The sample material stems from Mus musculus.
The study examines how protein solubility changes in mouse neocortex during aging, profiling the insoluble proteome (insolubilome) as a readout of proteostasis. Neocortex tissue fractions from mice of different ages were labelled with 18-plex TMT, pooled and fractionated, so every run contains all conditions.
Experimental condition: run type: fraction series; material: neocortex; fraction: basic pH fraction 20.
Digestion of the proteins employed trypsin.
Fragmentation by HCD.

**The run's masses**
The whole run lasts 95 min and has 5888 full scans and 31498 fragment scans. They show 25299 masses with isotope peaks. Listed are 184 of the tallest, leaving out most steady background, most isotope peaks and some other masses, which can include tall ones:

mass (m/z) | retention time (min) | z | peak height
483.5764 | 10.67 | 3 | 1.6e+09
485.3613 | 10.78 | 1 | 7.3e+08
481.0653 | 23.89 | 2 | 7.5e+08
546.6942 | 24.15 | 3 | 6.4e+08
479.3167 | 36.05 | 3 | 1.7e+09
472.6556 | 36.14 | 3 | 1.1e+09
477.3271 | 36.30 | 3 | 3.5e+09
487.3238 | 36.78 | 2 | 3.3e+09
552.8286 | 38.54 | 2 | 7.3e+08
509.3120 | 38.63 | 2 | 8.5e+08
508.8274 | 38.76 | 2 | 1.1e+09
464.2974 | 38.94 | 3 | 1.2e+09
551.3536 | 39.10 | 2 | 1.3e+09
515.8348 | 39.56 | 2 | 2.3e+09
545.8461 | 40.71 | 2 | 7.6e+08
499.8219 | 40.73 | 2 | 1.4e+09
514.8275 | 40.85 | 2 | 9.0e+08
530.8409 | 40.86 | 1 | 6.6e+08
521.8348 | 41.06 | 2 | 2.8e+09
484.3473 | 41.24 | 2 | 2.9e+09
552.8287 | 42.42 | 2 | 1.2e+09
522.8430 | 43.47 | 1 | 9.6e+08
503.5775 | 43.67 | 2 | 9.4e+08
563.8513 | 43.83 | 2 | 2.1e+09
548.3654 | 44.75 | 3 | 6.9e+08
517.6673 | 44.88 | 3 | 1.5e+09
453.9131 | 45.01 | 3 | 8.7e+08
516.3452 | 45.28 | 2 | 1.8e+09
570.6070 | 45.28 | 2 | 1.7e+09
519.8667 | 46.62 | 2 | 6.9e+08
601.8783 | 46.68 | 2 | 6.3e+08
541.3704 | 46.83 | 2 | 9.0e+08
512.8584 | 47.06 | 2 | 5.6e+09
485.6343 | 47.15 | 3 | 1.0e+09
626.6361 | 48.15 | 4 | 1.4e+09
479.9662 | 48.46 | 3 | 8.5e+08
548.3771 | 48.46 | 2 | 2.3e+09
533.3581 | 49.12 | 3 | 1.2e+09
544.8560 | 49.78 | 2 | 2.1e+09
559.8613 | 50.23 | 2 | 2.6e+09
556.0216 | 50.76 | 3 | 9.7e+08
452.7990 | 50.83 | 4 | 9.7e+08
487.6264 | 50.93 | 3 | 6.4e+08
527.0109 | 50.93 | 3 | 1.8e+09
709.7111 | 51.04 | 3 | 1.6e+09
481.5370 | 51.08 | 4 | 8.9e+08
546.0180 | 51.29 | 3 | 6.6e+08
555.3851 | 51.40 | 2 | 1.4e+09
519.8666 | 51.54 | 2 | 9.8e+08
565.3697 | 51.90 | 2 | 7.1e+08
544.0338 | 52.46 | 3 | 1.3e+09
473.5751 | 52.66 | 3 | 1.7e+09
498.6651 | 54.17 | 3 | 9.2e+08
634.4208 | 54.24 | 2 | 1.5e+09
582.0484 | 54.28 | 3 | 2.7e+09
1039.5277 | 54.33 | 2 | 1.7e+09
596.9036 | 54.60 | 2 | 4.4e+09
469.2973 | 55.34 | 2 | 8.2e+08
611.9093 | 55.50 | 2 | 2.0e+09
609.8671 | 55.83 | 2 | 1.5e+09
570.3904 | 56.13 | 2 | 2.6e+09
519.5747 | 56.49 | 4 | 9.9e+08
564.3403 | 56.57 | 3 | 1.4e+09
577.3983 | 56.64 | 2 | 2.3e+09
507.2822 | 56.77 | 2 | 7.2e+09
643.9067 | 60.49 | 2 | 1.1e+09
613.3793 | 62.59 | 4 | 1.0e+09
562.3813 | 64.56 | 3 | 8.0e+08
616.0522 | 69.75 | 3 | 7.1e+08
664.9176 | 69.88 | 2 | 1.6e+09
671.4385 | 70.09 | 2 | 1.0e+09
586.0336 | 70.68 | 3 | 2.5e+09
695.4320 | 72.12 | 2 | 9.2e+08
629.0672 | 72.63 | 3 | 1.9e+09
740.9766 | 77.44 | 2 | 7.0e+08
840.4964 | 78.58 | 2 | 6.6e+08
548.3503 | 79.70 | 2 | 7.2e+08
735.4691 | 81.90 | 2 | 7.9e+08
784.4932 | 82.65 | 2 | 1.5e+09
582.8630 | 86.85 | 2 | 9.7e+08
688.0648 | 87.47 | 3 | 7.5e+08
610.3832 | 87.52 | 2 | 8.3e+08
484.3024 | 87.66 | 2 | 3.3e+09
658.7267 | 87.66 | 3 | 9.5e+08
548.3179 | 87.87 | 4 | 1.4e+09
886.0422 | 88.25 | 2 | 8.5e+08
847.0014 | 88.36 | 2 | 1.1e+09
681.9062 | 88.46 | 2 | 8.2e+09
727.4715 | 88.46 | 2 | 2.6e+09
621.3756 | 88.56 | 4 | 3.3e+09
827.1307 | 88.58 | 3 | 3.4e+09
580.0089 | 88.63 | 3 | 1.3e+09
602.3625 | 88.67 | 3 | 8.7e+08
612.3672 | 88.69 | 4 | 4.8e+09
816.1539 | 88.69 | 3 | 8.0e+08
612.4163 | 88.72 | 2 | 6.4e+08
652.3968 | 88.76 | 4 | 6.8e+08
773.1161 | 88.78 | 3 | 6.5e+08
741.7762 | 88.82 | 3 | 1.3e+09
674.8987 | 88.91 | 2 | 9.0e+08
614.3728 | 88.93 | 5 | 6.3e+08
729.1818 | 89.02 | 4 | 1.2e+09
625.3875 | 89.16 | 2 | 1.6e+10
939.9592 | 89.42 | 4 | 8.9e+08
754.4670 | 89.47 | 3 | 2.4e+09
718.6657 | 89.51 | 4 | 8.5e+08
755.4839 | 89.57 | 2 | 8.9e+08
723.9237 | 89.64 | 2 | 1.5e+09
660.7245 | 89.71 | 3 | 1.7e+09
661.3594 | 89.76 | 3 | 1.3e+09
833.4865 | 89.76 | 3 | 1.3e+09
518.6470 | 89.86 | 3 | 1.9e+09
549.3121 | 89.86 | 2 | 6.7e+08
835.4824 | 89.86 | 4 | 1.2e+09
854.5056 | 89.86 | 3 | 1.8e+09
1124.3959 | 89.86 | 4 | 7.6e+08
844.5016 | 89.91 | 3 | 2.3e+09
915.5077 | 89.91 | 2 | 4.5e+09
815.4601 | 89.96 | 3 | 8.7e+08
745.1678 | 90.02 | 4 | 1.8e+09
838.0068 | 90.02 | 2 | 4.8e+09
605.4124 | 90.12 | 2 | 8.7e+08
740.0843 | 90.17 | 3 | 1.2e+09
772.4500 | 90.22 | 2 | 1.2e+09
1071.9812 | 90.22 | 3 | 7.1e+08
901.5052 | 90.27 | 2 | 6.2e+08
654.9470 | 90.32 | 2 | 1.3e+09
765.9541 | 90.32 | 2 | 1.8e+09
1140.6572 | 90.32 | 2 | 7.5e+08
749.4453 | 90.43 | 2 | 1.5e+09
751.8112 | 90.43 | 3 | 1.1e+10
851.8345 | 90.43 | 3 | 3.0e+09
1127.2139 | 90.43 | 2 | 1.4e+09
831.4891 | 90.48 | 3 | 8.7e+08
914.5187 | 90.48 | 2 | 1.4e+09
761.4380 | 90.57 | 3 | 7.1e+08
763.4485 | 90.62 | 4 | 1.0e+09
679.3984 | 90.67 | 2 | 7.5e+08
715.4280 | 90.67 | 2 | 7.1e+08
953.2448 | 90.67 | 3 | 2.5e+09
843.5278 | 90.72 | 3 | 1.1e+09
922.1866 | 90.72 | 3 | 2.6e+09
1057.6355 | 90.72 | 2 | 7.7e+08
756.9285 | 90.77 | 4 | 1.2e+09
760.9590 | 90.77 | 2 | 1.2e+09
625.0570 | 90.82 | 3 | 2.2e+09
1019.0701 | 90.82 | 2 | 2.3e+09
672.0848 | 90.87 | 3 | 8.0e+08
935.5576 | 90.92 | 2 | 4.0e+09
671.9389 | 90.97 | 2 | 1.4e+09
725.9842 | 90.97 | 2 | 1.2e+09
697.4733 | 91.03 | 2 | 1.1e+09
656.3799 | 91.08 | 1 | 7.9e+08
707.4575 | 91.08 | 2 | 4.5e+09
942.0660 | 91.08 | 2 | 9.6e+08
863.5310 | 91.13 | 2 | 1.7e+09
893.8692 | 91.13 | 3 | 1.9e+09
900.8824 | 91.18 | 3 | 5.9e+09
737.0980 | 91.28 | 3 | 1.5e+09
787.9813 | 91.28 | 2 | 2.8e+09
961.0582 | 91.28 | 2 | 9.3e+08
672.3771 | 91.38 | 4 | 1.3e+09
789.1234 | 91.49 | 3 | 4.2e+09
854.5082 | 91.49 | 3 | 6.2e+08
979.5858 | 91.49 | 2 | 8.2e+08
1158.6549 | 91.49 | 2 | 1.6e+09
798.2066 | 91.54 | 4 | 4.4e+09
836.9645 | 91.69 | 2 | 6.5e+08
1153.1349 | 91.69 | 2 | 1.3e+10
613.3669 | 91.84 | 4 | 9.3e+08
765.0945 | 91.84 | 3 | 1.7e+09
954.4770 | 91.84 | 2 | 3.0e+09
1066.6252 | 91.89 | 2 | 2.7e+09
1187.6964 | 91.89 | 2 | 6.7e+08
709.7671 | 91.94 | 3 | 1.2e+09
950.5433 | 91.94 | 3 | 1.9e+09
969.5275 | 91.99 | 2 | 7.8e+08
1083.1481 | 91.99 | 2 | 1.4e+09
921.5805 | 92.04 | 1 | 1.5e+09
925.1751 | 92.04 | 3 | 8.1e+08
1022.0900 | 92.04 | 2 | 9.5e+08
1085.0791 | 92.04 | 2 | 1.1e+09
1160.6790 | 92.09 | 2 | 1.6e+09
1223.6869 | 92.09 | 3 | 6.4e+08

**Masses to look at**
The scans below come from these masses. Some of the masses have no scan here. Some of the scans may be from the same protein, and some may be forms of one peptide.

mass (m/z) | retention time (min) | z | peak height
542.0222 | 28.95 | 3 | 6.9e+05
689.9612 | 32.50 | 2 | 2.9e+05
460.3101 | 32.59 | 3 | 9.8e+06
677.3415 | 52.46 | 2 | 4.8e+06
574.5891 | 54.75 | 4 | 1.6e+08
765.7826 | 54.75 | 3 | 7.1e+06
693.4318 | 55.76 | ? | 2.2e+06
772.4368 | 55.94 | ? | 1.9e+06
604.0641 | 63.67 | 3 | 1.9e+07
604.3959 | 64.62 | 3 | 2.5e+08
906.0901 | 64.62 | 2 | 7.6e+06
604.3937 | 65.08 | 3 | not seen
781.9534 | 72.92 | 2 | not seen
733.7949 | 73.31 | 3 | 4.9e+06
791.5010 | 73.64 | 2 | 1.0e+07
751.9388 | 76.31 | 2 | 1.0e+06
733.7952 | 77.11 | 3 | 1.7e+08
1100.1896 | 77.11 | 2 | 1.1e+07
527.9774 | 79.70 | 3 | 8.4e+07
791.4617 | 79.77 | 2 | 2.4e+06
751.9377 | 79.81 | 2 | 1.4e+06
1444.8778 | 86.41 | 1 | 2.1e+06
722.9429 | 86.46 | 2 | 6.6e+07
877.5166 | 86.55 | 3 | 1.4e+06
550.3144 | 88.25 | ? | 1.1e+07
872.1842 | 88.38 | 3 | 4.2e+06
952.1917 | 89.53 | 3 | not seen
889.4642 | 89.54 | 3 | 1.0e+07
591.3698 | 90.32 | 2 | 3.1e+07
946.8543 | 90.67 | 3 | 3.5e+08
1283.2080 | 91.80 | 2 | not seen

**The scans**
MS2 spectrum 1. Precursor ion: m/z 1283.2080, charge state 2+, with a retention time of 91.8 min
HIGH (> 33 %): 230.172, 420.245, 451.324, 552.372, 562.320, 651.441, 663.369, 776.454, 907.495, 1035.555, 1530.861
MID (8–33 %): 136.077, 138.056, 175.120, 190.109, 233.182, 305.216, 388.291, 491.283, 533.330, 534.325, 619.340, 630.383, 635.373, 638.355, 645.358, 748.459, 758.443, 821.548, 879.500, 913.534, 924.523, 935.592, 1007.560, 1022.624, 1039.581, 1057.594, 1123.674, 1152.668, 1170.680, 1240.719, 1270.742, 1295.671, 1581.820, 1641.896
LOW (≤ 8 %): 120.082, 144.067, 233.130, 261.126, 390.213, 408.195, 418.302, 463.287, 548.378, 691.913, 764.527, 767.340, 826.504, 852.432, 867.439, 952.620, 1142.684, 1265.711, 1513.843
Ion assignments:
  451.324 y1 +K(+304.21)
  552.372 y2 +T
  651.441 y3 +V
  764.527 y4 +L
  821.548 y5 +G
  935.592 y6 +N
  1022.624 y7 +S
  1123.674 y8 +T
  1270.742 y9 +F
  1530.861 y11 +PY
  420.245 b1 +(+304.21)-D
  491.283 b2 +A
  562.320 b3 +A
  663.369 b4 +T
  776.454 b5 +I
  907.495 b6 +M
  1035.555 b7 +Q
  1295.671 b9 +PY
  1513.843 y11-NH3
  1641.896 y12-NH3
  645.358 b4-H2O
  758.443 b5-H2O
  463.287 a2
  534.325 a3
  635.373 a4
  748.459 a5
  879.500 a6
  1007.560 a7
  233.130 internal-PY-CO
  261.126 internal-PY
  408.195 internal-PYF
  120.082 Imm-F
  136.077 Imm-Y
  305.216 whole tag
Best candidate: (+304.21)-DAATIMQPYFTSNGLVTK(+304.21) (0.99)
Protein: Cytoplasmic dynein 1 heavy chain 1 (Dync1h1, Q9JHU4)

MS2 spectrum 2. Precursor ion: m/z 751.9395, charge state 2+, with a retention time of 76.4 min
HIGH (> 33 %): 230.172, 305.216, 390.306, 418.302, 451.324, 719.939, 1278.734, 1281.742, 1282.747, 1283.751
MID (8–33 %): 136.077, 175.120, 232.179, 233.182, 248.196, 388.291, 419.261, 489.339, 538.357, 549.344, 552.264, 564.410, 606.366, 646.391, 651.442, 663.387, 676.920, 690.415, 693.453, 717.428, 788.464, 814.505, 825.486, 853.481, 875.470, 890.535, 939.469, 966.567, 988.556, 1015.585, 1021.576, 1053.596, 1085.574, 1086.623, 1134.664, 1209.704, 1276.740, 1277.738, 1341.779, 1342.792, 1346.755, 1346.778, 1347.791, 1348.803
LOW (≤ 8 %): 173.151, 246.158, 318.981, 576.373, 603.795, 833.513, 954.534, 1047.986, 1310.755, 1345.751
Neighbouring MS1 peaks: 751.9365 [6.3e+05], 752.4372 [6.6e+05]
Ion assignments:
  451.324 y1 +K(+304.21)
  564.410 y2 +I
  693.453 y3 +E
  954.534 y6 +GGM(+15.99)
  1085.574 y7 +M
  418.302 b1 +(+304.21)-L
  549.344 b2 +M
  606.366 b3 +G
  663.387 b4 +G
  939.469 b6 +M(+15.99)E
  833.513 y5-CH4SO
  890.535 y6-CH4SO
  1021.576 y7-CH4SO
  875.470 b6-CH4SO
  988.556 b7-CH4SO
  390.306 a1
  719.939 precursor-CH4SO^2
  305.216 whole tag
Best candidate: (+304.21)-LMGGM(+15.99)EIK(+304.21) (0.99)
Protein: Organic solute carrier partner 1 (Oscp1, A0ZV96)

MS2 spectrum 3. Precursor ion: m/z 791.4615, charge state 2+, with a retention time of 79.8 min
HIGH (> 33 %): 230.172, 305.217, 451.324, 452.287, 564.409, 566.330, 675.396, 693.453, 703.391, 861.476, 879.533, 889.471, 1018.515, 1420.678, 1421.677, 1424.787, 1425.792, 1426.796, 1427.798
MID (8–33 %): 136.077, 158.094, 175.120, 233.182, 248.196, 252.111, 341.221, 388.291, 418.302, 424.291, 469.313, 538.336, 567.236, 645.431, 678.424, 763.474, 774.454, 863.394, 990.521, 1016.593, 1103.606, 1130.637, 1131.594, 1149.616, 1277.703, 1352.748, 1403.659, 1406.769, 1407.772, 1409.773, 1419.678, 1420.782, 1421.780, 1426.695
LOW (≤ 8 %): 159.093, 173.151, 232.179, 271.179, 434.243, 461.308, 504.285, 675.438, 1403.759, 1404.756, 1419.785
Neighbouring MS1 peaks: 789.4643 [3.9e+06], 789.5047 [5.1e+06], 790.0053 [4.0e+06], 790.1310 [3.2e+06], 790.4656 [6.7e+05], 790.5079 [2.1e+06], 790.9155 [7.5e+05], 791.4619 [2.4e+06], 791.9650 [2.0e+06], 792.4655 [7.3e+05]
Ion assignments:
  451.324 y1 +K(+304.21)
  564.409 y2 +L
  693.453 y3 +E
  879.533 y4 +W
  1016.593 y5 +H
  1130.637 y6 +N
  452.287 b1 +(+304.21)-F
  566.330 b2 +N
  703.391 b3 +H
  889.471 b4 +W
  1018.515 b5 +E
  1131.594 b6 +L
  675.438 y3-H2O
  424.291 a1
  538.336 a2
  675.396 a3
  861.476 a4
  990.521 a5
  1103.606 a6
  252.111 internal-NH
  567.236 internal-NHWE
  159.093 Imm-W
  305.217 whole tag
Best candidate: (+304.21)-FNHWELK(+304.21) (0.99)
Protein: Bifunctional glutamate/proline--tRNA ligase (Eprs1, Q8CGC7)

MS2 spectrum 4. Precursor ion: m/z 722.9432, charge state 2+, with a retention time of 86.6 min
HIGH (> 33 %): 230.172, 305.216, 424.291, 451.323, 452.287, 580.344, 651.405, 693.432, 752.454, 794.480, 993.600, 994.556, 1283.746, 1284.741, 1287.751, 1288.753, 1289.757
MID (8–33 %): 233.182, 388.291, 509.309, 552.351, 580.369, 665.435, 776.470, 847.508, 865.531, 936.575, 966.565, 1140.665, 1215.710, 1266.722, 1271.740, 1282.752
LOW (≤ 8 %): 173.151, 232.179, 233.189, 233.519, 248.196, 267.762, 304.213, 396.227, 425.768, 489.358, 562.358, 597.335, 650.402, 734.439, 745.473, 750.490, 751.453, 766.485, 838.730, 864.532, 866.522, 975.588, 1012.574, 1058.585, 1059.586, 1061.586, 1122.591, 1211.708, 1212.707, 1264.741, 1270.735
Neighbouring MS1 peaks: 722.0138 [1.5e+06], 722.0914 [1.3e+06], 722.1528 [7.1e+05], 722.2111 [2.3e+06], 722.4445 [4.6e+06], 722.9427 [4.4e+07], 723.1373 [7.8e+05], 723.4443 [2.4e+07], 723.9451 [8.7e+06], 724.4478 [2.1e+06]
Ion assignments:
  451.323 y1 +K(+304.21)
  580.369 y2 +E
  651.405 y3 +A
  752.454 y4 +T
  865.531 y5 +L
  936.575 y6 +A
  993.600 y7 +G
  452.287 b1 +(+304.21)-F
  509.309 b2 +G
  580.344 b3 +A
  693.432 b4 +L
  794.480 b5 +T
  994.556 b7 +AE
  562.358 y2-H2O
  734.439 y4-H2O
  975.588 y7-H2O
  776.470 b5-H2O
  847.508 b6-H2O
  424.291 a1
  552.351 a3
  665.435 a4
  766.485 a5
  966.565 a7
  305.216 whole tag
Best candidate: (+304.21)-FGALTAEK(+304.21) (0.99)
Protein: Acyl-protein thioesterase 2 (Lypla2, Q9WTL7)

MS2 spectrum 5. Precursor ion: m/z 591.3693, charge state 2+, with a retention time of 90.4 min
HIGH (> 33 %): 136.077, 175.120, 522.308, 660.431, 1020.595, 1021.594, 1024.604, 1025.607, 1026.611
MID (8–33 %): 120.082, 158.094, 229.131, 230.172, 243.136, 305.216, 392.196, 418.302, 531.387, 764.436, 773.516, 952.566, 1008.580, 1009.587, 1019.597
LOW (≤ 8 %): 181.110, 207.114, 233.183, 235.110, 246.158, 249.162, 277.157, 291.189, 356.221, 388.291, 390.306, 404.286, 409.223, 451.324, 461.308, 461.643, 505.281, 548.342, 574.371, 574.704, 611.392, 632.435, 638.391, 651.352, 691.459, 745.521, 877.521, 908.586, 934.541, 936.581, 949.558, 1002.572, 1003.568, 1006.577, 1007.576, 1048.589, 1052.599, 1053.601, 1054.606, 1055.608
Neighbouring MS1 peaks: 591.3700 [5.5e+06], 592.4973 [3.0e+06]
Ion assignments:
  175.120 y1 +R
  246.158 y2 +A
  409.223 y3 +Y
  522.308 y4 +L
  651.352 y5 +E
  764.436 y6 +L
  418.302 b1 +(+304.21)-I
  531.387 b2 +L
  660.431 b3 +E
  773.516 b4 +L
  936.581 b5 +Y
  158.094 y1-NH3
  229.131 y2-NH3
  392.196 y3-NH3
  505.281 y4-NH3
  390.306 a1
  632.435 a3
  745.521 a4
  908.586 a5
  356.221 internal-LEL
  136.077 Imm-Y
  305.216 whole tag
Best candidate: (+304.21)-ILELYAR (0.70); else (+304.21)-LLELYAR (0.25)
I/L variants: identical fragment masses.
Protein: Bifunctional glutamate/proline--tRNA ligase (Eprs1, Q8CGC7) (or a close relative)

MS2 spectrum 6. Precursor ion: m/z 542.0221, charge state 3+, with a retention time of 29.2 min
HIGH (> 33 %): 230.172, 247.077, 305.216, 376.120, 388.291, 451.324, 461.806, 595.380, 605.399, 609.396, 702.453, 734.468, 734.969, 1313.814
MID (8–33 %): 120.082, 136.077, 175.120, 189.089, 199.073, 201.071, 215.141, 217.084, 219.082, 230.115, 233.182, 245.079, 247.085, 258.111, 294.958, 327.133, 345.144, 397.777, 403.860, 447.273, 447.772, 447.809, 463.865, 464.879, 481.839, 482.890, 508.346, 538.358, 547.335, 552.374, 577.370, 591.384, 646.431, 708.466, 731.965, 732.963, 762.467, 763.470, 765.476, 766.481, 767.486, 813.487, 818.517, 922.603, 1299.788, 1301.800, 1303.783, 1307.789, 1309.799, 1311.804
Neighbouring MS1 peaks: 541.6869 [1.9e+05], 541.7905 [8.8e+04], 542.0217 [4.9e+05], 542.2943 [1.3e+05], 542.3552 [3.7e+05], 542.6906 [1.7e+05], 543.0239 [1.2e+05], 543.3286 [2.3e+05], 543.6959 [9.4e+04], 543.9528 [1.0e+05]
Ion assignments:
  451.324 y1 +K(+304.21)
  508.346 y2 +G
  605.399 y3 +P
  702.453 y4 +P
  397.777 b2^2 +(+304.21)-GK(+304.21)
  922.603 b3 +Q
  461.806 b3^2
  813.487 y5-NH3
  305.216 whole tag
Best candidate: (+304.21)-GK(+304.21)QPPGK(+304.21) (0.75)
Protein: Unconventional myosin-XVIIIa (Myo18a, A0A4Y5WWJ7), if the peptide is right

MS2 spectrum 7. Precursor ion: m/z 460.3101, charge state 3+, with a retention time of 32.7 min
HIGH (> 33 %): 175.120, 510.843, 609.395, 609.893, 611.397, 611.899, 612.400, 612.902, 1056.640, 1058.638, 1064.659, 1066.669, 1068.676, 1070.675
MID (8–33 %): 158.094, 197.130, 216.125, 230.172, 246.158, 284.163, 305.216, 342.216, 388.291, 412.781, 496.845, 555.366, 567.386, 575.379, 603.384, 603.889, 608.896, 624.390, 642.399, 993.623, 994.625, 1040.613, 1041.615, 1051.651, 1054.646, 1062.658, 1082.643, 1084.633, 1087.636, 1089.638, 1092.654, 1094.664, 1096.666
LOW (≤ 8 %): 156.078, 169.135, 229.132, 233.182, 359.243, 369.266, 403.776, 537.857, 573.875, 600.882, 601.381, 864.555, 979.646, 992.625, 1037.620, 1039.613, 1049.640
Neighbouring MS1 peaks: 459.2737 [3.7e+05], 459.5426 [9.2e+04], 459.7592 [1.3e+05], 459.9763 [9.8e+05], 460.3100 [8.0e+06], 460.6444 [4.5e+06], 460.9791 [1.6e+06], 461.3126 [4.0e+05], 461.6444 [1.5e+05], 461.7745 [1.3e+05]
Ion assignments:
  175.120 y1 +R
  246.158 y2 +A
  359.243 y3 +L
  555.366 y5 +PV
  642.399 y6 +S
  369.266 b1^2 +(+304.21)-K(+304.21)
  412.781 b2^2 +S
  510.843 b4^2 +PV
  567.386 b5^2 +L
  158.094 y1-NH3
  229.132 y2-NH3
  342.216 y3-NH3
  624.390 y6-H2O
  403.776 b2-H2O^2
  305.216 whole tag
Best candidate: (+304.21)-K(+304.21)SPVLAR (0.98)
Protein: Lethal(2) giant larvae protein homolog 1 (Llgl1, Q80Y17)

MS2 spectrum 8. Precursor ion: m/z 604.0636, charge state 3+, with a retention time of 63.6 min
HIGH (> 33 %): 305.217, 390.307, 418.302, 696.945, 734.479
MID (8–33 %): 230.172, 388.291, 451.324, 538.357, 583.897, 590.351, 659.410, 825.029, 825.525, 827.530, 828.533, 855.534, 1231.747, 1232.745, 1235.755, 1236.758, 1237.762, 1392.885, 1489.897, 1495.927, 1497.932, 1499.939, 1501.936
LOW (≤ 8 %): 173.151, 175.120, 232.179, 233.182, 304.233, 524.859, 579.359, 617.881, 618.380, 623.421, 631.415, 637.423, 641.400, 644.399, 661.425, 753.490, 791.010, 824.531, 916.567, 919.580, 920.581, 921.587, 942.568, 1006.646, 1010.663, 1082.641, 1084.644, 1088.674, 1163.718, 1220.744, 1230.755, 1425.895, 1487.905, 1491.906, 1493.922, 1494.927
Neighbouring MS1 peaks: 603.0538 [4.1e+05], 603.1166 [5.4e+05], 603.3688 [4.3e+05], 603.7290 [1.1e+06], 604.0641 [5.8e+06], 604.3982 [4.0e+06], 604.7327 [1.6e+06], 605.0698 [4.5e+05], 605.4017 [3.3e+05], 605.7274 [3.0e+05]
Ion assignments:
  451.324 y1 +K(+304.21)
  538.357 y2 +S
  637.423 y3 +V
  734.479 y4 +P
  583.897 y5^2 +K(+304.21)
  1392.885 y7 +PE
  696.945 y7^2
  418.302 b1 +(+304.21)-I
  644.399 b3 +PE
  390.307 a1
  641.400 internal-PEK(+304.21)-H2O
  659.410 internal-PEK(+304.21)
  855.534 internal-PEK(+304.21)PV
  942.568 internal-PEK(+304.21)PVS
  305.217 whole tag
Best candidate: (+304.21)-IPEK(+304.21)PVSK(+304.21) (0.99)
Protein: CRK SH3-binding GNRP (Rapgef1, Q3UHC1)

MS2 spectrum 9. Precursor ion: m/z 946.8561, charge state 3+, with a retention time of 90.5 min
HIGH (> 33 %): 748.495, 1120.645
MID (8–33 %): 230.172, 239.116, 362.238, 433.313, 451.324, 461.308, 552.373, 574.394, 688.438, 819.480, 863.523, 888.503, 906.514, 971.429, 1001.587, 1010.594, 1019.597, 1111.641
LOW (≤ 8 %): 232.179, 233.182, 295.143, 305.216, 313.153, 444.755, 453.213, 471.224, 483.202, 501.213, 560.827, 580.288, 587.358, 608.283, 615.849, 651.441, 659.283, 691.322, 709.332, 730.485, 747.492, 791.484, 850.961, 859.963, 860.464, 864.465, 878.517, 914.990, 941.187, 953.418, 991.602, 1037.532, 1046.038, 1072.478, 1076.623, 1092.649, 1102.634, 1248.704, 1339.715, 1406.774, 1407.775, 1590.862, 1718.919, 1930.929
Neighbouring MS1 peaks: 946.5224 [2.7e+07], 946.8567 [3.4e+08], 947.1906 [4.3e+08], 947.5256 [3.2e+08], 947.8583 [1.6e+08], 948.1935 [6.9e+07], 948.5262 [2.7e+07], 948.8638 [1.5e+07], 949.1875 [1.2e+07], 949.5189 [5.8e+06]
Ion assignments:
  451.324 y1 +K(+304.21)
  552.373 y2 +T
  651.441 y3 +V
  748.495 y4 +P
  863.523 y5 +D
  1010.594 y6 +F
  1111.641 y7 +T
  1248.704 y8 +H
  1406.774 y10 +GT
  1718.919 y13 +PSQ
  859.963 y13^2
  362.238 b1 +(+304.21)-G
  461.308 b2 +V
  574.394 b3 +L
  688.438 b4 +N
  819.480 b5 +M
  906.514 b6 +S
  1019.597 b7 +L
  1120.645 b8 +T
  1590.862 b13
  864.465 b14^2 +H
  914.990 b15^2 +T
  1046.038 b17^2 +FD
  730.485 y4-H2O
  615.849 y8-H2O^2
  850.961 y13-H2O^2
  888.503 b6-H2O
  1001.587 b7-H2O
  1102.634 b8-H2O
  1037.532 b17-NH3^2
  433.313 a2
  791.484 a5
  878.517 a6
  991.602 a7
  1092.649 a8
  941.187 precursor-NH3^3
  239.116 internal-TH
  295.143 internal-PSQ-H2O
  313.153 internal-PSQ
  471.224 internal-PSQGT
  501.213 internal-HTFD
  608.283 internal-PSQGTH
  305.216 whole tag
  860.464 y13^2 isotope
  1407.775 y10 isotope
Best candidate: (+304.21)-GVLNMSLTPSQGTHTFDPVTK(+304.21) (0.99)
Protein: AP-3 complex subunit mu-2 (Ap3m2, Q8R2R9)

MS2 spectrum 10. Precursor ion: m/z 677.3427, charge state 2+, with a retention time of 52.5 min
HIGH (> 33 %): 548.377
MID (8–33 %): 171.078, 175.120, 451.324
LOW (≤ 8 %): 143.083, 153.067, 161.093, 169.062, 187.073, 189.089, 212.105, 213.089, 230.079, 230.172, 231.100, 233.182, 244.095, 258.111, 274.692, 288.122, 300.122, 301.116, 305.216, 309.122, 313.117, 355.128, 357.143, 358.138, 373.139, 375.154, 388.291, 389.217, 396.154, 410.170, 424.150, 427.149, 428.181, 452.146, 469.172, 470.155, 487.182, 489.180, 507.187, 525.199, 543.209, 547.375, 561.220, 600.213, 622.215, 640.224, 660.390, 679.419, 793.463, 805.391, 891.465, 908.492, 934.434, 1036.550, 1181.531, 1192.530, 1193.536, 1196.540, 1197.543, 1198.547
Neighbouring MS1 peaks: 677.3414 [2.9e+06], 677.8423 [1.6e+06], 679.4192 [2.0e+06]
Ion assignments:
  175.120 y1 +R
  389.217 y3 +VD
  805.391 y6 +WTE
  934.434 y7 +E
  305.216 whole tag
Best candidate: (+304.21)-DEWTEVDR (0.90)
Protein: Organic solute carrier partner 1 (Oscp1, A0ZV96)

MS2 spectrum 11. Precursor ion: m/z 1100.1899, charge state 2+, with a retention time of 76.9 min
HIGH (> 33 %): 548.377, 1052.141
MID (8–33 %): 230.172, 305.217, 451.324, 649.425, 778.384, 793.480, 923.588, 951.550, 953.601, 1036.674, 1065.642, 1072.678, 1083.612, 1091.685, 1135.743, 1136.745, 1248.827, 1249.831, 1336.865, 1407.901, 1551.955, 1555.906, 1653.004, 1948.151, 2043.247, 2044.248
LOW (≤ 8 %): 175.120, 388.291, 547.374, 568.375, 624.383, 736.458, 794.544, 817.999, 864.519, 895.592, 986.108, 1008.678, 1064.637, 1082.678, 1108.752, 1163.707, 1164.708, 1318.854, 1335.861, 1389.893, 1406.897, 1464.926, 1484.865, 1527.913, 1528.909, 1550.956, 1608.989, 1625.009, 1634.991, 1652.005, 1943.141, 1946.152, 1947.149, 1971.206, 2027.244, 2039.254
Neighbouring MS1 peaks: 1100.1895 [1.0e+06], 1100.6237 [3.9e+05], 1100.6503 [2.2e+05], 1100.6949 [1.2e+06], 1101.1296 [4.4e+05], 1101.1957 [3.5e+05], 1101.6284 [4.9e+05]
Ion assignments:
  451.324 y1 +K(+304.21)
  548.377 y2 +P
  649.425 y3 +T
  736.458 y4 +S
  793.480 y5 +G
  864.519 y6 +A
  951.550 y7 +S
  1064.637 y8 +L
  1163.707 y9 +V
  794.544 b2 +(+304.21)-GK(+304.21)
  923.588 b3 +E
  1036.674 b4 +I
  1135.743 b5 +V
  1248.827 b6 +L
  1335.861 b7 +S
  1406.897 b8 +A
  1550.956 b10 +GS
  1652.005 b11 +T
  817.999 b11-NH3^2
  895.592 a3
  1008.678 a4
  1091.685 precursor-NH3^2
  305.217 whole tag
  1136.745 b5 isotope
  1164.708 y9 isotope
  1249.831 b6 isotope
  1336.865 b7 isotope
Best candidate: (+304.21)-GK(+304.21)EIVLSAGSTPK(+304.21) (0.99)
Protein: Cytoplasmic dynein 1 heavy chain 1 (Dync1h1, Q9JHU4)

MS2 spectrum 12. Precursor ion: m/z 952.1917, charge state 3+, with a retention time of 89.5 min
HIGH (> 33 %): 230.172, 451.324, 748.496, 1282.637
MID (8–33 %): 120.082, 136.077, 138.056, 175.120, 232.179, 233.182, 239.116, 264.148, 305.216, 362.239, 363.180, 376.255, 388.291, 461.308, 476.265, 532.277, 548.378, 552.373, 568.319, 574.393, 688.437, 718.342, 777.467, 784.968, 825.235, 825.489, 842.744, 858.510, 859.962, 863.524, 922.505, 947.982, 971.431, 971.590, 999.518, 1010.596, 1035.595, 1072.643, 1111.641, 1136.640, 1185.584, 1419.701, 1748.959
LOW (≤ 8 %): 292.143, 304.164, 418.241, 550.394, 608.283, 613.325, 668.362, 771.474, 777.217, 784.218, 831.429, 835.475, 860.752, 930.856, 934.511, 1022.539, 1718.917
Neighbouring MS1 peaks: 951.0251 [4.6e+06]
Compared with scan 9, the neutral mass is about 16.01 Da heavier. Recurring here: that scan's y1, y2, y4, y5, y6, y7, y13 and y13^2. Shifted by that mass: that scan's b5 to 835.475, b6 to 922.505, b7 to 1035.595, b8 to 1136.640.
Ion assignments:
  451.324 y1 +K(+304.21)
  552.373 y2 +T
  748.496 y4 +PV
  863.524 y5 +D
  1010.596 y6 +F
  1111.641 y7 +T
  1718.917 y13
  859.962 y13^2
  362.239 b1 +(+304.21)-G
  461.308 b2 +V
  574.393 b3 +L
  688.437 b4 +N
  835.475 b5 +M(+15.99)
  922.505 b6 +S
  1035.595 b7 +L
  1136.640 b8 +T
  771.474 b5-CH4SO
  858.510 b6-CH4SO
  971.590 b7-CH4SO
  1072.643 b8-CH4SO
  930.856 precursor-CH4SO^3
  608.283 internal-PSQGTH
  120.082 Imm-F
  305.216 whole tag
Best candidate: (+304.21)-GVLNM(+15.99)SLTPSQGTHTFDPVTK(+304.21) (0.99)
Protein: AP-3 complex subunit mu-2 (Ap3m2, Q8R2R9)

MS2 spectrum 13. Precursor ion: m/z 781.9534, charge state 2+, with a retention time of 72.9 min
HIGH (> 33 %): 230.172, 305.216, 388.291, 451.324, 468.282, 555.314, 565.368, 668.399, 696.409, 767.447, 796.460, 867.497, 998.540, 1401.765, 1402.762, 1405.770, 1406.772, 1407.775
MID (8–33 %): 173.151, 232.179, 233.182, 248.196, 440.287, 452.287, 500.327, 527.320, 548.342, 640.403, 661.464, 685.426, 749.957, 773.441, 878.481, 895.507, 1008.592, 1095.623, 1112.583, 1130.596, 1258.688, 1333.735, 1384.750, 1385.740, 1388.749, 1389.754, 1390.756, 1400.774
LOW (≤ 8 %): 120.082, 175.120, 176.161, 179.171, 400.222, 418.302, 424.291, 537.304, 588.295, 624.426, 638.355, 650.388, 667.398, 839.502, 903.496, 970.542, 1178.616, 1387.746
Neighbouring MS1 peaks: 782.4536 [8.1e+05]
Ion assignments:
  451.324 y1 +K(+304.21)
  565.368 y2 +N
  696.409 y3 +M
  767.447 y4 +A
  895.507 y5 +Q
  1008.592 y6 +L
  1095.623 y7 +S
  468.282 b1 +(+304.21)-Y
  555.314 b2 +S
  668.399 b3 +L
  796.460 b4 +Q
  867.497 b5 +A
  998.540 b6 +M
  1112.583 b7 +N
  548.342 y2-NH3
  878.481 y5-NH3
  537.304 b2-H2O
  650.388 b3-H2O
  440.287 a1
  527.320 a2
  640.403 a3
  839.502 a5
  970.542 a6
  773.441 precursor-NH3^2
  400.222 internal-SLQA
  305.216 whole tag
Best candidate: (+304.21)-YSLQAMNK(+304.21) (0.99)
Protein: Myb-binding protein 1A (Mybbp1a, Q7TPV4)

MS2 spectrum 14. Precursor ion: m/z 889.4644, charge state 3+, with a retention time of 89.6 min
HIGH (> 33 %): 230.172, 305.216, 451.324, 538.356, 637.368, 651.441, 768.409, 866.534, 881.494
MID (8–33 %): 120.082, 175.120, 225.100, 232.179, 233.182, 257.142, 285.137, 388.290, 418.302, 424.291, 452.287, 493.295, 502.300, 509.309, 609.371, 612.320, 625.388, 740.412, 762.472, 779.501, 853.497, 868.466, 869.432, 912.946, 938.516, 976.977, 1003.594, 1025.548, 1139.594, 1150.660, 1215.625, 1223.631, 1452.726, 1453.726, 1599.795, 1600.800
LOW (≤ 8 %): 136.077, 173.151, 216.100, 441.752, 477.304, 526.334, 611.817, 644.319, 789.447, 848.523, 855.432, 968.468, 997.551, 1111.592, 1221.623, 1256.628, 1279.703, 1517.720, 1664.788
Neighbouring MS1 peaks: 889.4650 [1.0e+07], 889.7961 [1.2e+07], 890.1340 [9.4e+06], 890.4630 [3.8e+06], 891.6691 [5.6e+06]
Ion assignments:
  451.324 y1 +K(+304.21)
  538.356 y2 +S
  651.441 y3 +I
  779.501 y4 +Q
  866.534 y5 +S
  1003.594 y6 +H
  502.300 y6^2
  1150.660 y7 +F
  1279.703 y8 +E
  452.287 b1 +(+304.21)-F
  509.309 b2 +G
  637.368 b3 +Q
  768.409 b4 +M
  881.494 b5 +L
  938.516 b6 +G
  1025.548 b7 +S
  1139.594 b8 +N
  762.472 y4-NH3
  848.523 y5-H2O
  493.295 y6-H2O^2
  1452.726 b11-CH4SO
  1599.795 b12-CH4SO
  424.291 a1
  609.371 a3
  740.412 a4
  853.497 a5
  997.551 a7
  1111.592 a8
  216.100 internal-SQ
  225.100 internal-HS
  257.142 internal-FH-CO
  285.137 internal-FH
  120.082 Imm-F
  305.216 whole tag
  1453.726 b11-CH4SO isotope
  1600.800 b12-CH4SO isotope
Best candidate: (+304.21)-FGQMLGSNM(+15.99)TEFHSQISK(+304.21) (0.99)
Protein: Cytoplasmic dynein 1 heavy chain 1 (Dync1h1, Q9JHU4)

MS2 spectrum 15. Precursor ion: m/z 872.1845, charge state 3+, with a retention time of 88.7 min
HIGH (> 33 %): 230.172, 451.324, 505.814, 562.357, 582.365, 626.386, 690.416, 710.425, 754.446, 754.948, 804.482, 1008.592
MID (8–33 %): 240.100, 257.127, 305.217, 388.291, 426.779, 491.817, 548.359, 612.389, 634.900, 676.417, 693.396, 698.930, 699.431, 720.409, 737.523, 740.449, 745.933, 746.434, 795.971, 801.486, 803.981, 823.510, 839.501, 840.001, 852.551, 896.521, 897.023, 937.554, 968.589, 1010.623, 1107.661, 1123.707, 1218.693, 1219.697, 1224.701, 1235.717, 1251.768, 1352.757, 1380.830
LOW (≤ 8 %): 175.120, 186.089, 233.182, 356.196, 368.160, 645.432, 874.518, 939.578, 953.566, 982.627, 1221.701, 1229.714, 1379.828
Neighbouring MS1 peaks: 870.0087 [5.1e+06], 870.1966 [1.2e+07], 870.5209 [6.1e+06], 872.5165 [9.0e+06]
Ion assignments:
  451.324 y1 +K(+304.21)
  582.365 y2 +M
  710.425 y3 +Q
  823.510 y4 +L
  937.554 y5 +N
  1008.592 y6 +A
  1107.661 y7 +V
  1235.717 y8 +Q
  737.523 b1 +(+304.21)-K(+304.21)
  852.551 b2 +D
  426.779 b2^2
  939.578 b3 +S
  1010.623 b4 +A
  505.814 b4^2
  1123.707 b5 +I
  562.357 b5^2
  1251.768 b6 +Q
  626.386 b6^2
  1379.828 b7 +Q
  690.416 b7^2
  754.446 b8^2 +Q
  803.981 b9^2 +V
  839.501 b10^2 +A
  896.521 b11^2 +N
  693.396 y3-NH3
  1218.693 y8-NH3
  745.933 b8-NH3^2
  982.627 a4
  186.089 internal-AN
  257.127 internal-QQ
  356.196 internal-QQV
  305.217 whole tag
  746.434 b8-NH3^2 isotope
  754.948 b8^2 isotope
  804.482 b9^2 isotope
  840.001 b10^2 isotope
  1219.697 y8-NH3 isotope
  1380.830 b7 isotope
Best candidate: (+304.21)-K(+304.21)DSAIQQQVANLQMK(+304.21) (0.99)
Protein: Cytoplasmic dynein 1 heavy chain 1 (Dync1h1, Q9JHU4)

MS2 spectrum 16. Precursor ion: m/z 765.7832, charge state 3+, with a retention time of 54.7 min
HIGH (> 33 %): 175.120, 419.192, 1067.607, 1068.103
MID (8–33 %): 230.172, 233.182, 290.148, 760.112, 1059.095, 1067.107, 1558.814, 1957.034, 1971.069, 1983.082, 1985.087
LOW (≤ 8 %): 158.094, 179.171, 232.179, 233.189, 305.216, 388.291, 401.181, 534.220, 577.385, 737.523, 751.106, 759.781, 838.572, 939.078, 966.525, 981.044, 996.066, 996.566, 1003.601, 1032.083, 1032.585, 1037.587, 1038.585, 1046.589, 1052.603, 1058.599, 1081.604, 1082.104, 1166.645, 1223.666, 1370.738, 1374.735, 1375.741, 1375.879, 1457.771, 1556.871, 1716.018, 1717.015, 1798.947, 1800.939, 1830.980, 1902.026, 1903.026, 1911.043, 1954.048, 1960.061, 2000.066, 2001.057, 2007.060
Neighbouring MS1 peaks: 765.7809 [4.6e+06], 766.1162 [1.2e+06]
Ion assignments:
  175.120 y1 +R
  290.148 y2 +D
  419.192 y3 +E
  534.220 y4 +D
  966.525 y5 +K(+304.21)
  1166.645 y7 +SL
  1223.666 y8 +G
  1370.738 y9 +F
  1457.771 y10 +S
  1558.814 y11 +T
  737.523 b1 +(+304.21)-K(+304.21)
  838.572 b2 +T
  939.078 b9^2
  1003.601 b10^2 +E
  158.094 y1-NH3
  401.181 y3-H2O
  1052.603 b11-NH3^2
  759.781 precursor-H2O^3
  760.112 precursor-NH3^3
  305.216 whole tag
Best candidate: (+304.21)-K(+304.21)TSFGSLK(+304.21)DEDR (0.99)
Protein: NADH dehydrogenase [ubiquinone] flavoprotein 1, mitochondrial (Ndufv1, Q91YT0)

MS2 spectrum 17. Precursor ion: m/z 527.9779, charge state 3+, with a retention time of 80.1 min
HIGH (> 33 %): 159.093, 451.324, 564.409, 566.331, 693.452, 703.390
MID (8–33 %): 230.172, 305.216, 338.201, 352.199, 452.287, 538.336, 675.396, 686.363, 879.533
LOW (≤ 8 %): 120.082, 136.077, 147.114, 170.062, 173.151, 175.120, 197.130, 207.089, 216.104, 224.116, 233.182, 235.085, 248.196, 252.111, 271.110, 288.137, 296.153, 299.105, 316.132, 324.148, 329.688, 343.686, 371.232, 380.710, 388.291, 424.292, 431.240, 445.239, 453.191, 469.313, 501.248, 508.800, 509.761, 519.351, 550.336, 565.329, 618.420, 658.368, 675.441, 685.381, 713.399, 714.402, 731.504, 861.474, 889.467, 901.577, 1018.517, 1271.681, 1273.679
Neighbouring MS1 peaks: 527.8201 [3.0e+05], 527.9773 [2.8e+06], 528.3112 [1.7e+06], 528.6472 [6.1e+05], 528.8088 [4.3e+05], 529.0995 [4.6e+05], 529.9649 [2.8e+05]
The same neutral mass as scan 3, in a different charge state and at about the same time. Shared peaks include that scan's b2, b3, b4, b5, y1, y2, y3 and y4.
Ion assignments:
  451.324 y1 +K(+304.21)
  564.409 y2 +L
  693.452 y3 +E
  879.533 y4 +W
  508.800 y5^2 +H
  452.287 b1 +(+304.21)-F
  566.331 b2 +N
  703.390 b3 +H
  352.199 b3^2
  889.467 b4 +W
  445.239 b4^2
  1018.517 b5 +E
  509.761 b5^2
  675.441 y3-H2O
  685.381 b3-H2O
  686.363 b3-NH3
  343.686 b3-NH3^2
  501.248 b5-NH3^2
  424.292 a1
  538.336 a2
  675.396 a3
  861.474 a4
  224.116 internal-NH-CO
  252.111 internal-NH
  288.137 internal-WE-CO
  296.153 internal-HW-CO
  316.132 internal-WE
  324.148 internal-HW
  453.191 internal-HWE
  120.082 Imm-F
  159.093 Imm-W
  305.216 whole tag
Best candidate: (+304.21)-FNHWELK(+304.21) (0.99)
Protein: Bifunctional glutamate/proline--tRNA ligase (Eprs1, Q8CGC7)

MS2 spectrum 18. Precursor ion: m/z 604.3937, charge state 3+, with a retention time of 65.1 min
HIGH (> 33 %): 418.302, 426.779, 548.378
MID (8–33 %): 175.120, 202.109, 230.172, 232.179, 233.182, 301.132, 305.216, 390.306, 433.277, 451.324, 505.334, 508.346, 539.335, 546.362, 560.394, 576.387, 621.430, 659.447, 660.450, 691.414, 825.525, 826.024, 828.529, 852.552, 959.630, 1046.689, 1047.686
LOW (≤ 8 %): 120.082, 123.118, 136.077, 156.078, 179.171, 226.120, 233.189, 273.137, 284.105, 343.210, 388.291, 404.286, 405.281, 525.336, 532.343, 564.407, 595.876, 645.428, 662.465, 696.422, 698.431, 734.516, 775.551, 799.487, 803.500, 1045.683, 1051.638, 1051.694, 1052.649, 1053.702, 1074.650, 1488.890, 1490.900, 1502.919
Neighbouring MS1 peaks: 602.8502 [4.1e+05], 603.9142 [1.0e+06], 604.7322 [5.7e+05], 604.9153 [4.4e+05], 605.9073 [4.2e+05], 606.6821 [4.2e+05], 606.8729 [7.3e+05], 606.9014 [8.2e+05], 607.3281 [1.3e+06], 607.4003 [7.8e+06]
Ion assignments:
  451.324 y1 +K(+304.21)
  508.346 y2 +G
  621.430 y3 +L
  734.516 y4 +L
  959.630 y6 +PQ
  1074.650 y7 +D
  852.552 b2 +(+304.21)-K(+304.21)D
  426.779 b2^2
  539.335 b4^2 +PQ
  595.876 b5^2 +L
  305.216 whole tag
Best candidate: (+304.21)-K(+304.21)DPQLLGK(+304.21) (0.99)
Protein: G protein-regulated inducer of neurite outgrowth 1 (Gprin1, Q3UNH4)

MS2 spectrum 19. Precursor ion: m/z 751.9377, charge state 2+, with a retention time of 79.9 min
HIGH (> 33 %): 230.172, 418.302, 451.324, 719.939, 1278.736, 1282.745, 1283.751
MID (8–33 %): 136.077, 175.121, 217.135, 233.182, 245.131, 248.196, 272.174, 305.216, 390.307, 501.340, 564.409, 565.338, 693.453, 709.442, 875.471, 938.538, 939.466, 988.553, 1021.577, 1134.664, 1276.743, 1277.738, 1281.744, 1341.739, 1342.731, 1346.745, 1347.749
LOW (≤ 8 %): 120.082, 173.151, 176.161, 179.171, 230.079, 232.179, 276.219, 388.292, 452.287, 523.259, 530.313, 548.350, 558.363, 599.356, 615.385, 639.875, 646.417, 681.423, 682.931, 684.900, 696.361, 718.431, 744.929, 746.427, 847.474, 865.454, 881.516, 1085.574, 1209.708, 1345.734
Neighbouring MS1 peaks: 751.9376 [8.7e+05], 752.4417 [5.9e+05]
The same precursor as scan 2, but 3 min later. A modification may sit on another residue here, which would move the fragments between the two sites. Recurring here: that scan's b1, b6, y1, y2, y3 and y7.
Ion assignments:
  451.324 y1 +K(+304.21)
  564.409 y2 +I
  693.453 y3 +E
  881.516 y5 +GM
  938.538 y6 +G
  1085.574 y7 +M(+15.99)
  418.302 b1 +(+304.21)-L
  565.338 b2 +M(+15.99)
  939.466 b6
  1021.577 y7-CH4SO
  501.340 b2-CH4SO
  558.363 b3-CH4SO
  615.385 b4-CH4SO
  746.427 b5-CH4SO
  875.471 b6-CH4SO
  988.553 b7-CH4SO
  390.307 a1
  719.939 precursor-CH4SO^2
  305.216 whole tag
Best candidate: (+304.21)-LM(+15.99)GGMEIK(+304.21) (0.99)
Protein: Organic solute carrier partner 1 (Oscp1, A0ZV96)

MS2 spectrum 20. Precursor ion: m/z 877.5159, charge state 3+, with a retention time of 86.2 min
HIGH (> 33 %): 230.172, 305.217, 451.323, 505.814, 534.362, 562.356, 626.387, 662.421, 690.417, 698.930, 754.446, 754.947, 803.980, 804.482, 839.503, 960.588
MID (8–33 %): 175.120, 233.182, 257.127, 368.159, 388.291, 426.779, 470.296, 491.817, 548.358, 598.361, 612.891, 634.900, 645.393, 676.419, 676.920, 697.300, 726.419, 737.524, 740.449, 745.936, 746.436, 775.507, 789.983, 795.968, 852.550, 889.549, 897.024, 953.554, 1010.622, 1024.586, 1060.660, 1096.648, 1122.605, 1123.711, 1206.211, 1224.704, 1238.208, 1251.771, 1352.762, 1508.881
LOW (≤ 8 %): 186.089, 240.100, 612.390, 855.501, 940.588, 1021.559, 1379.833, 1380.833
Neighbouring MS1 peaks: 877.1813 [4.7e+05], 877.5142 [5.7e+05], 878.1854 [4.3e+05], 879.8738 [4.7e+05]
Compared with scan 15, the neutral mass is about 15.99 Da heavier. The peaks in common include that scan's b5^2, b6, b6^2, b7, b7^2, b8^2, b9^2 and y1. Shifted by that mass: scan 15's y2 to 598.361, y3 to 726.419, y4 to 839.503, y5 to 953.554, y6 to 1024.586.
Ion assignments:
  451.323 y1 +K(+304.21)
  598.361 y2 +M(+15.99)
  726.419 y3 +Q
  839.503 y4 +L
  953.554 y5 +N
  1024.586 y6 +A
  737.524 b1 +(+304.21)-K(+304.21)
  852.550 b2 +D
  426.779 b2^2
  470.296 b3^2 +S
  1010.622 b4 +A
  505.814 b4^2
  1123.711 b5 +I
  562.356 b5^2
  1251.771 b6 +Q
  626.387 b6^2
  1379.833 b7 +Q
  690.417 b7^2
  754.446 b8^2 +Q
  803.980 b9^2 +V
  534.362 y2-CH4SO
  662.421 y3-CH4SO
  775.507 y4-CH4SO
  889.549 y5-CH4SO
  960.588 y6-CH4SO
  745.936 b8-NH3^2
  186.089 internal-AN
  257.127 internal-QQ
  305.217 whole tag
  746.436 b8-NH3^2 isotope
  754.947 b8^2 isotope
  804.482 b9^2 isotope
  1380.833 b7 isotope
Best candidate: (+304.21)-K(+304.21)DSAIQQQVANLQM(+15.99)K(+304.21) (0.99)
Protein: Cytoplasmic dynein 1 heavy chain 1 (Dync1h1, Q9JHU4)

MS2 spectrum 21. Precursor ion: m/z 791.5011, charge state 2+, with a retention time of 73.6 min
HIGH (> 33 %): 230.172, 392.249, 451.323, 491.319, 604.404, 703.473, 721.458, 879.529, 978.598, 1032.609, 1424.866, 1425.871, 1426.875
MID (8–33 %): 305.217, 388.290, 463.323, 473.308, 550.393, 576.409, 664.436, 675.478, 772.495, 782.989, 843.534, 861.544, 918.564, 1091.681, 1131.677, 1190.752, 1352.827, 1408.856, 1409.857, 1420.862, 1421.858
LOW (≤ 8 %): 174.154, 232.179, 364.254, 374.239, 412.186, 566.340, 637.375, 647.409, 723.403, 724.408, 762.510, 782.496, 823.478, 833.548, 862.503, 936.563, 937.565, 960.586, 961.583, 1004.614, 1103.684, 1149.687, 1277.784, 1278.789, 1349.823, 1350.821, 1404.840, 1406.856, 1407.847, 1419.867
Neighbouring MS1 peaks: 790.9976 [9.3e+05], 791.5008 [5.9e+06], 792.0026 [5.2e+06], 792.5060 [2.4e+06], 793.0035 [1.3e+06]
Ion assignments:
  451.323 y1 +K(+304.21)
  550.393 y2 +V
  664.436 y3 +N
  721.458 y4 +G
  879.529 y6 +SA
  978.598 y7 +V
  1091.681 y8 +L
  1190.752 y9 +V
  392.249 b1 +(+304.21)-S
  491.319 b2 +V
  604.404 b3 +L
  703.473 b4 +V
  861.544 b6 +SA
  918.564 b7 +G
  1032.609 b8 +N
  1131.677 b9 +V
  647.409 y3-NH3
  862.503 y6-NH3
  960.586 y7-H2O
  473.308 b2-H2O
  772.495 b5-H2O
  843.534 b6-H2O
  364.254 a1
  463.323 a2
  576.409 a3
  675.478 a4
  833.548 a6
  1004.614 a8
  1103.684 a9
  782.496 precursor-H2O^2
  782.989 precursor-NH3^2
  305.217 whole tag
  961.583 y7-H2O isotope
Best candidate: (+304.21)-SVLVSAGNVK(+304.21) (0.99)
Protein: Cytoplasmic dynein 1 heavy chain 1 (Dync1h1, Q9JHU4)

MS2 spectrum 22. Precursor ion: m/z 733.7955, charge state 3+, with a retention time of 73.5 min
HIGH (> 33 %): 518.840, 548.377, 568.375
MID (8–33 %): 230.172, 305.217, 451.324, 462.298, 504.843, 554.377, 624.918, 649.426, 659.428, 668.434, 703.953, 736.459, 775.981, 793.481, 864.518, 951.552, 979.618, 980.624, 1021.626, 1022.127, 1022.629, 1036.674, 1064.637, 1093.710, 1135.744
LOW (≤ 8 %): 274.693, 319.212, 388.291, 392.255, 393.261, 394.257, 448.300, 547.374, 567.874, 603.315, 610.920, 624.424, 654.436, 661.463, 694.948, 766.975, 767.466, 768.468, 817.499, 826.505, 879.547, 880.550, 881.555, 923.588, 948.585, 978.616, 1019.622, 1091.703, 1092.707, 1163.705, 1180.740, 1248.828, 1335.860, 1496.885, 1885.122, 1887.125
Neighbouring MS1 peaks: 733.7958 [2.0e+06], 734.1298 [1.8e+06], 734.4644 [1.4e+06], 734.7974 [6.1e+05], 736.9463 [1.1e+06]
The same neutral mass as scan 11, at another charge, but 3 min earlier. Shared peaks include that scan's y2, y3, y4, y5, y6, y7, y8 and y9.
Ion assignments:
  451.324 y1 +K(+304.21)
  548.377 y2 +P
  274.693 y2^2
  649.426 y3 +T
  736.459 y4 +S
  793.481 y5 +G
  864.518 y6 +A
  951.552 y7 +S
  1064.637 y8 +L
  1163.705 y9 +V
  923.588 b3 +(+304.21)-GK(+304.21)E
  462.298 b3^2
  1036.674 b4 +I
  518.840 b4^2
  1135.744 b5 +V
  568.375 b5^2
  1248.828 b6 +L
  624.918 b6^2
  1335.860 b7 +S
  668.434 b7^2
  703.953 b8^2 +A
  775.981 b10^2 +GS
  826.505 b11^2 +T
  659.428 b7-H2O^2
  694.948 b8-H2O^2
  766.975 b10-H2O^2
  767.466 b10-NH3^2
  817.499 b11-H2O^2
  305.217 whole tag
Best candidate: (+304.21)-GK(+304.21)EIVLSAGSTPK(+304.21) (0.99)
Protein: Cytoplasmic dynein 1 heavy chain 1 (Dync1h1, Q9JHU4)

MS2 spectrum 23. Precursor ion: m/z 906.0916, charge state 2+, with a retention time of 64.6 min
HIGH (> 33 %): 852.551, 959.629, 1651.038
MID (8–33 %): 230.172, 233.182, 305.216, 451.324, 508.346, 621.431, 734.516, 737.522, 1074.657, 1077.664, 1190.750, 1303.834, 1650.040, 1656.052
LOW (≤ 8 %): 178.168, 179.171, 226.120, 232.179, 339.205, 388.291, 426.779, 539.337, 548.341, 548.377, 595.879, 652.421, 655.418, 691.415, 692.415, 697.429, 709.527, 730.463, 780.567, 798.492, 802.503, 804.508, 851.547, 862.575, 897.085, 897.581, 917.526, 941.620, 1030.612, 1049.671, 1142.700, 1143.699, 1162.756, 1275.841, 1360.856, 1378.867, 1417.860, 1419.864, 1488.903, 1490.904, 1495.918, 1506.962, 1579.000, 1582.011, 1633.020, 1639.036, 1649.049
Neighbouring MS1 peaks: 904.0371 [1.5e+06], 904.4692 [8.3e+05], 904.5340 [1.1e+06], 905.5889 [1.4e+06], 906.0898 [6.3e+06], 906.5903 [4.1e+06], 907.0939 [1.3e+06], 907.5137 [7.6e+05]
Same neutral mass as scan 18, at another charge. Shared peaks include scan 18's b4^2, b5^2, y1, y2, y3, y4, y6 and y7.
Ion assignments:
  451.324 y1 +K(+304.21)
  508.346 y2 +G
  621.431 y3 +L
  734.516 y4 +L
  862.575 y5 +Q
  959.629 y6 +P
  1074.657 y7 +D
  737.522 b1 +(+304.21)-K(+304.21)
  852.551 b2 +D
  1077.664 b4 +PQ
  539.337 b4^2
  1190.750 b5 +L
  595.879 b5^2
  1303.834 b6 +L
  652.421 b6^2
  1360.856 b7 +G
  709.527 a1
  1049.671 a4
  1162.756 a5
  1275.841 a6
  897.085 precursor-H2O^2
  897.581 precursor-NH3^2
  226.120 internal-PQ
  339.205 internal-PQL
  305.216 whole tag
Best candidate: (+304.21)-K(+304.21)DPQLLGK(+304.21) (0.99)
Protein: G protein-regulated inducer of neurite outgrowth 1 (Gprin1, Q3UNH4)

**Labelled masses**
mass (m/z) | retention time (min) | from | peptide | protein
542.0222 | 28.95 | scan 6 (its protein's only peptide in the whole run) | (+304.21)-GK(+304.21)QPPGK(+304.21) (uncertain) | Myo18a, if the peptide is right (rests on one peptide)
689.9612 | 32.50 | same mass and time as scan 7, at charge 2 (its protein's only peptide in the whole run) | (+304.21)-K(+304.21)SPVLAR | Llgl1 (rests on one peptide)
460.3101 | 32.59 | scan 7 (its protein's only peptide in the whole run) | (+304.21)-K(+304.21)SPVLAR | Llgl1 (rests on one peptide)
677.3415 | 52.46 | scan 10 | (+304.21)-DEWTEVDR | Oscp1
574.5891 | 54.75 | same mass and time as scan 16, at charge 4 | (+304.21)-K(+304.21)TSFGSLK(+304.21)DEDR | Ndufv1
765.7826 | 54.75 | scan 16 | (+304.21)-K(+304.21)TSFGSLK(+304.21)DEDR | Ndufv1
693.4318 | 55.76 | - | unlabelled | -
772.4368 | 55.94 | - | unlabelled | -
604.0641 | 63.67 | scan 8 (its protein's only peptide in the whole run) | (+304.21)-IPEK(+304.21)PVSK(+304.21) | Rapgef1 (rests on one peptide)
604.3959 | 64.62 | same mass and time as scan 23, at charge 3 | (+304.21)-K(+304.21)DPQLLGK(+304.21) | Gprin1
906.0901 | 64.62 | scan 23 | (+304.21)-K(+304.21)DPQLLGK(+304.21) | Gprin1
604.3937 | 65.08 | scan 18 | (+304.21)-K(+304.21)DPQLLGK(+304.21) | Gprin1
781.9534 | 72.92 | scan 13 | (+304.21)-YSLQAMNK(+304.21) | Mybbp1a
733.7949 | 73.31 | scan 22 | (+304.21)-GK(+304.21)EIVLSAGSTPK(+304.21) | Dync1h1
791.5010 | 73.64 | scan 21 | (+304.21)-SVLVSAGNVK(+304.21) | Dync1h1
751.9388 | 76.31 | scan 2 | (+304.21)-LMGGM(+15.99)EIK(+304.21) | Oscp1
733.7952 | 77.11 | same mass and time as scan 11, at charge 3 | (+304.21)-GK(+304.21)EIVLSAGSTPK(+304.21) | Dync1h1
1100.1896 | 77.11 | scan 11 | (+304.21)-GK(+304.21)EIVLSAGSTPK(+304.21) | Dync1h1
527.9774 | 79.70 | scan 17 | (+304.21)-FNHWELK(+304.21) | Eprs1
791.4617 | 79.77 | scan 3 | (+304.21)-FNHWELK(+304.21) | Eprs1
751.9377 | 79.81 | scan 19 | (+304.21)-LM(+15.99)GGMEIK(+304.21) | Oscp1
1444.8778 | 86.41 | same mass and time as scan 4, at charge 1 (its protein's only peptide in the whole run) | (+304.21)-FGALTAEK(+304.21) | Lypla2 (rests on one peptide)
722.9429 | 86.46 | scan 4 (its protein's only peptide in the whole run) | (+304.21)-FGALTAEK(+304.21) | Lypla2 (rests on one peptide)
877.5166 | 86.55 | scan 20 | (+304.21)-K(+304.21)DSAIQQQVANLQM(+15.99)K(+304.21) | Dync1h1
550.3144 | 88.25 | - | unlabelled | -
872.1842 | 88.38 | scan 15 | (+304.21)-K(+304.21)DSAIQQQVANLQMK(+304.21) | Dync1h1
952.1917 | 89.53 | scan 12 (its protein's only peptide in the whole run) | (+304.21)-GVLNM(+15.99)SLTPSQGTHTFDPVTK(+304.21) | Ap3m2 (rests on one peptide)
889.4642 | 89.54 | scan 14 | (+304.21)-FGQMLGSNM(+15.99)TEFHSQISK(+304.21) | Dync1h1
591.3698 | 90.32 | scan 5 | (+304.21)-ILELYAR (I or L uncertain) | Eprs1 (or a close relative)
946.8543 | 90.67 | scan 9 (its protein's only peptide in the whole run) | (+304.21)-GVLNMSLTPSQGTHTFDPVTK(+304.21) | Ap3m2 (rests on one peptide)
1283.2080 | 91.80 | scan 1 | (+304.21)-DAATIMQPYFTSNGLVTK(+304.21) | Dync1h1

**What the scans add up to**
- Scans 1, 11, 14, 15, 20, 21 and 22: 5 peptides of Cytoplasmic dynein 1 heavy chain 1 (Dync1h1, Q9JHU4). These scans cover residues 1129-1146, 1226-1240, 2093-2102, 2416-2433 and 3909-3921 of its 4644 residues.
- Scans 2, 10 and 19: 2 peptides of Organic solute carrier partner 1 (Oscp1, A0ZV96). These scans cover residues 38-45 and 302-309 of its 389 residues.
- Scans 3, 5 and 17: 2 peptides of Bifunctional glutamate/proline--tRNA ligase (Eprs1, Q8CGC7). These scans cover residues 1189-1195 and 1355-1361 of its 1512 residues. 1 of the peptides could also come from a close relative.